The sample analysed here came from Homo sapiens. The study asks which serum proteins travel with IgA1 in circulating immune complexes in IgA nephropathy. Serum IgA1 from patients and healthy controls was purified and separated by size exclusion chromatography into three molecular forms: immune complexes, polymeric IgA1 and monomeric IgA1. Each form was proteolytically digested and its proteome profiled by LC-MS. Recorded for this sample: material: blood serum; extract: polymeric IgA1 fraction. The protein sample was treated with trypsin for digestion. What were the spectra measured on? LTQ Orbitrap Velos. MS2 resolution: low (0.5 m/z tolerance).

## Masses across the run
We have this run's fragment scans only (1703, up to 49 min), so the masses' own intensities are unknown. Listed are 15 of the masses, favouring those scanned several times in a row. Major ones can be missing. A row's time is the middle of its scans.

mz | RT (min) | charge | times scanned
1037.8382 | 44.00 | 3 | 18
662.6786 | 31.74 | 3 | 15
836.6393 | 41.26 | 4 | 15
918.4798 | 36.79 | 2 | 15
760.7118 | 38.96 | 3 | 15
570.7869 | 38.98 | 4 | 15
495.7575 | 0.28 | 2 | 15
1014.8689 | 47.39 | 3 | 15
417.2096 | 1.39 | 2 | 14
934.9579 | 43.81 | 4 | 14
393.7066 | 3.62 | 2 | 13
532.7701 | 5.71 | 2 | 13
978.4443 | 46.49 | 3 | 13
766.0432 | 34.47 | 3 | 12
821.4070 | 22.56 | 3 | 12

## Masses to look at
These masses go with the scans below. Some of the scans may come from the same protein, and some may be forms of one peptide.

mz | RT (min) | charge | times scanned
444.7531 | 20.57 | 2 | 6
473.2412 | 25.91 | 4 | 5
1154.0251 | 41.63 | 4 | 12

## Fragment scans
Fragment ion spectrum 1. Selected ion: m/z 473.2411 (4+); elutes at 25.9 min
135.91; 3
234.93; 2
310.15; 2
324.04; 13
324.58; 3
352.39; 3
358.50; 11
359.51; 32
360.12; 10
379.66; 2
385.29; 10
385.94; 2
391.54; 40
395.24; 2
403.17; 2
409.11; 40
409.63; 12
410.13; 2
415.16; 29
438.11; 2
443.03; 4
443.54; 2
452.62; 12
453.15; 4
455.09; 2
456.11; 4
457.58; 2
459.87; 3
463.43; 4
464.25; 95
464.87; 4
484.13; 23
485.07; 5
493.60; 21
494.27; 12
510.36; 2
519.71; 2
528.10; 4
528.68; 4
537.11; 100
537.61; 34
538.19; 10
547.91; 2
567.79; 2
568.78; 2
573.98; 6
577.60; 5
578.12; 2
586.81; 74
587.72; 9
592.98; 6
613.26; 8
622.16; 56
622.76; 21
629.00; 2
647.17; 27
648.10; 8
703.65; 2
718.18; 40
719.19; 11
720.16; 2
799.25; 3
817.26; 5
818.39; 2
Annotation:
456.11,y4
493.60,y9++
537.11,y10++ +S
817.26,b8
452.62,b9++ +S
718.18,b14++
613.26,y6-NH3
818.39,b8 13C
Proposed peptides: {"M(+15.99)SLIDLAGSERASSTHAK": 0.55, "something else": 0.45}

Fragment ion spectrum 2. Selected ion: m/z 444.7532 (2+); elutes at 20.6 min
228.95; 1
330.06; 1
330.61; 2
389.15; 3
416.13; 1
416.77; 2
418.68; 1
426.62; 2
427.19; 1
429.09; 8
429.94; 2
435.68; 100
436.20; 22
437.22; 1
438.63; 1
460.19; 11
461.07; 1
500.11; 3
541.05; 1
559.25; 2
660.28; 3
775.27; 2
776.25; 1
Annotation:
389.15,y3 +LEK
460.19,y4 +A
775.27,y7 +TDV
429.09,b4
500.11,b5 +A
435.68,prec-H2O++
429.94,b4 13C
461.07,y4 13C
776.25,y7 13C
Proposed peptides: {"ITDVALEK": 0.75, "something else": 0.25}

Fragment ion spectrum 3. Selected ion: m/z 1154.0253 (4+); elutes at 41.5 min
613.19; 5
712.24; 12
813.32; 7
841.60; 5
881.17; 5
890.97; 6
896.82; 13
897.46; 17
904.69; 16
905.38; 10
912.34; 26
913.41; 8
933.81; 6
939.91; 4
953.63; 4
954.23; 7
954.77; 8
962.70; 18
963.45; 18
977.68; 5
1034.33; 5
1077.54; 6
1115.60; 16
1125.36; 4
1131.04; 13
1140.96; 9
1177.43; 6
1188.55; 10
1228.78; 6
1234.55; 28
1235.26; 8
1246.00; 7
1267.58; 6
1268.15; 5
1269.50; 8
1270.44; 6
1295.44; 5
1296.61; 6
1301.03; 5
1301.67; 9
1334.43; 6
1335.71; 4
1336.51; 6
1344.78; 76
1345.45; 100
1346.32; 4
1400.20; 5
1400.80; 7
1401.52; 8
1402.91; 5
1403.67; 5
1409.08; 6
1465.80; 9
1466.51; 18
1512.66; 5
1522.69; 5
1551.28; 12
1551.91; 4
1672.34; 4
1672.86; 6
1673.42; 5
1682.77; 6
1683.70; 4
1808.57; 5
Annotation:
962.70,y8
1077.54,y9 +D
1336.51,y12 +GDS
1465.80,y13 +E
Proposed peptides: {"LAFKRIGDLQAAIEDEMESDENEDLINSEGDSDVDSELEDR picked at isotope +1": 0.25, "VM(+15.99)SVCLRVELYGCLWRDCSM(+15.99)GVWASWQMVWWGWMTLGR": 0.10, "VM(+15.99)SVCLRVELYGCLWRDCSMGVWASWQMVWWGWM(+15.99)TLGR": 0.05, "something else": 0.60}

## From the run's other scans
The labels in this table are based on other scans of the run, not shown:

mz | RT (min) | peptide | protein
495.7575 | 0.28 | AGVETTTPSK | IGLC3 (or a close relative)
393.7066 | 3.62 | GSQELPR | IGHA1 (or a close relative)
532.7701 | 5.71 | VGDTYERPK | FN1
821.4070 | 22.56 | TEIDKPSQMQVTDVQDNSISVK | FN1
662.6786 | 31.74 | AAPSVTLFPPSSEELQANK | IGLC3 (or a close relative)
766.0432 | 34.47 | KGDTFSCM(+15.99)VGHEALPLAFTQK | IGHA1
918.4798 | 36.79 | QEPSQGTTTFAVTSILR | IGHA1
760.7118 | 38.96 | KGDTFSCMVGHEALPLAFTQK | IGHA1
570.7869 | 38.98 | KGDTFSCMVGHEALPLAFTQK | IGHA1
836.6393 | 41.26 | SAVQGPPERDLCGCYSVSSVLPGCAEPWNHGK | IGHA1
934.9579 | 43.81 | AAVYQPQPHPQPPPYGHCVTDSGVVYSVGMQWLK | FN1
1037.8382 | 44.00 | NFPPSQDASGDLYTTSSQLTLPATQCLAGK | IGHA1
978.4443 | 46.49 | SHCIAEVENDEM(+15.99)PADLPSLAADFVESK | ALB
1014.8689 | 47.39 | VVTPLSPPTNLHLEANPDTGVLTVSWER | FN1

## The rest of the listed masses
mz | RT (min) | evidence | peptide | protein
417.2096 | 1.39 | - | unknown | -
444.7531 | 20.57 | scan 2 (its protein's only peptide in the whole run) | ITDVALEK (uncertain) | FBXL5, if the peptide is right (rests on one peptide)
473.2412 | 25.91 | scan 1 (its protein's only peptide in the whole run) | M(+15.99)SLIDLAGSERASSTHAK (uncertain) | KIF18B, if the peptide is right (rests on one peptide)
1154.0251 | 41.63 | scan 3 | LAFKRIGDLQAAIEDEMESDENEDLINSEGDSDVDSELEDR picked at isotope +1 (only a guess) | -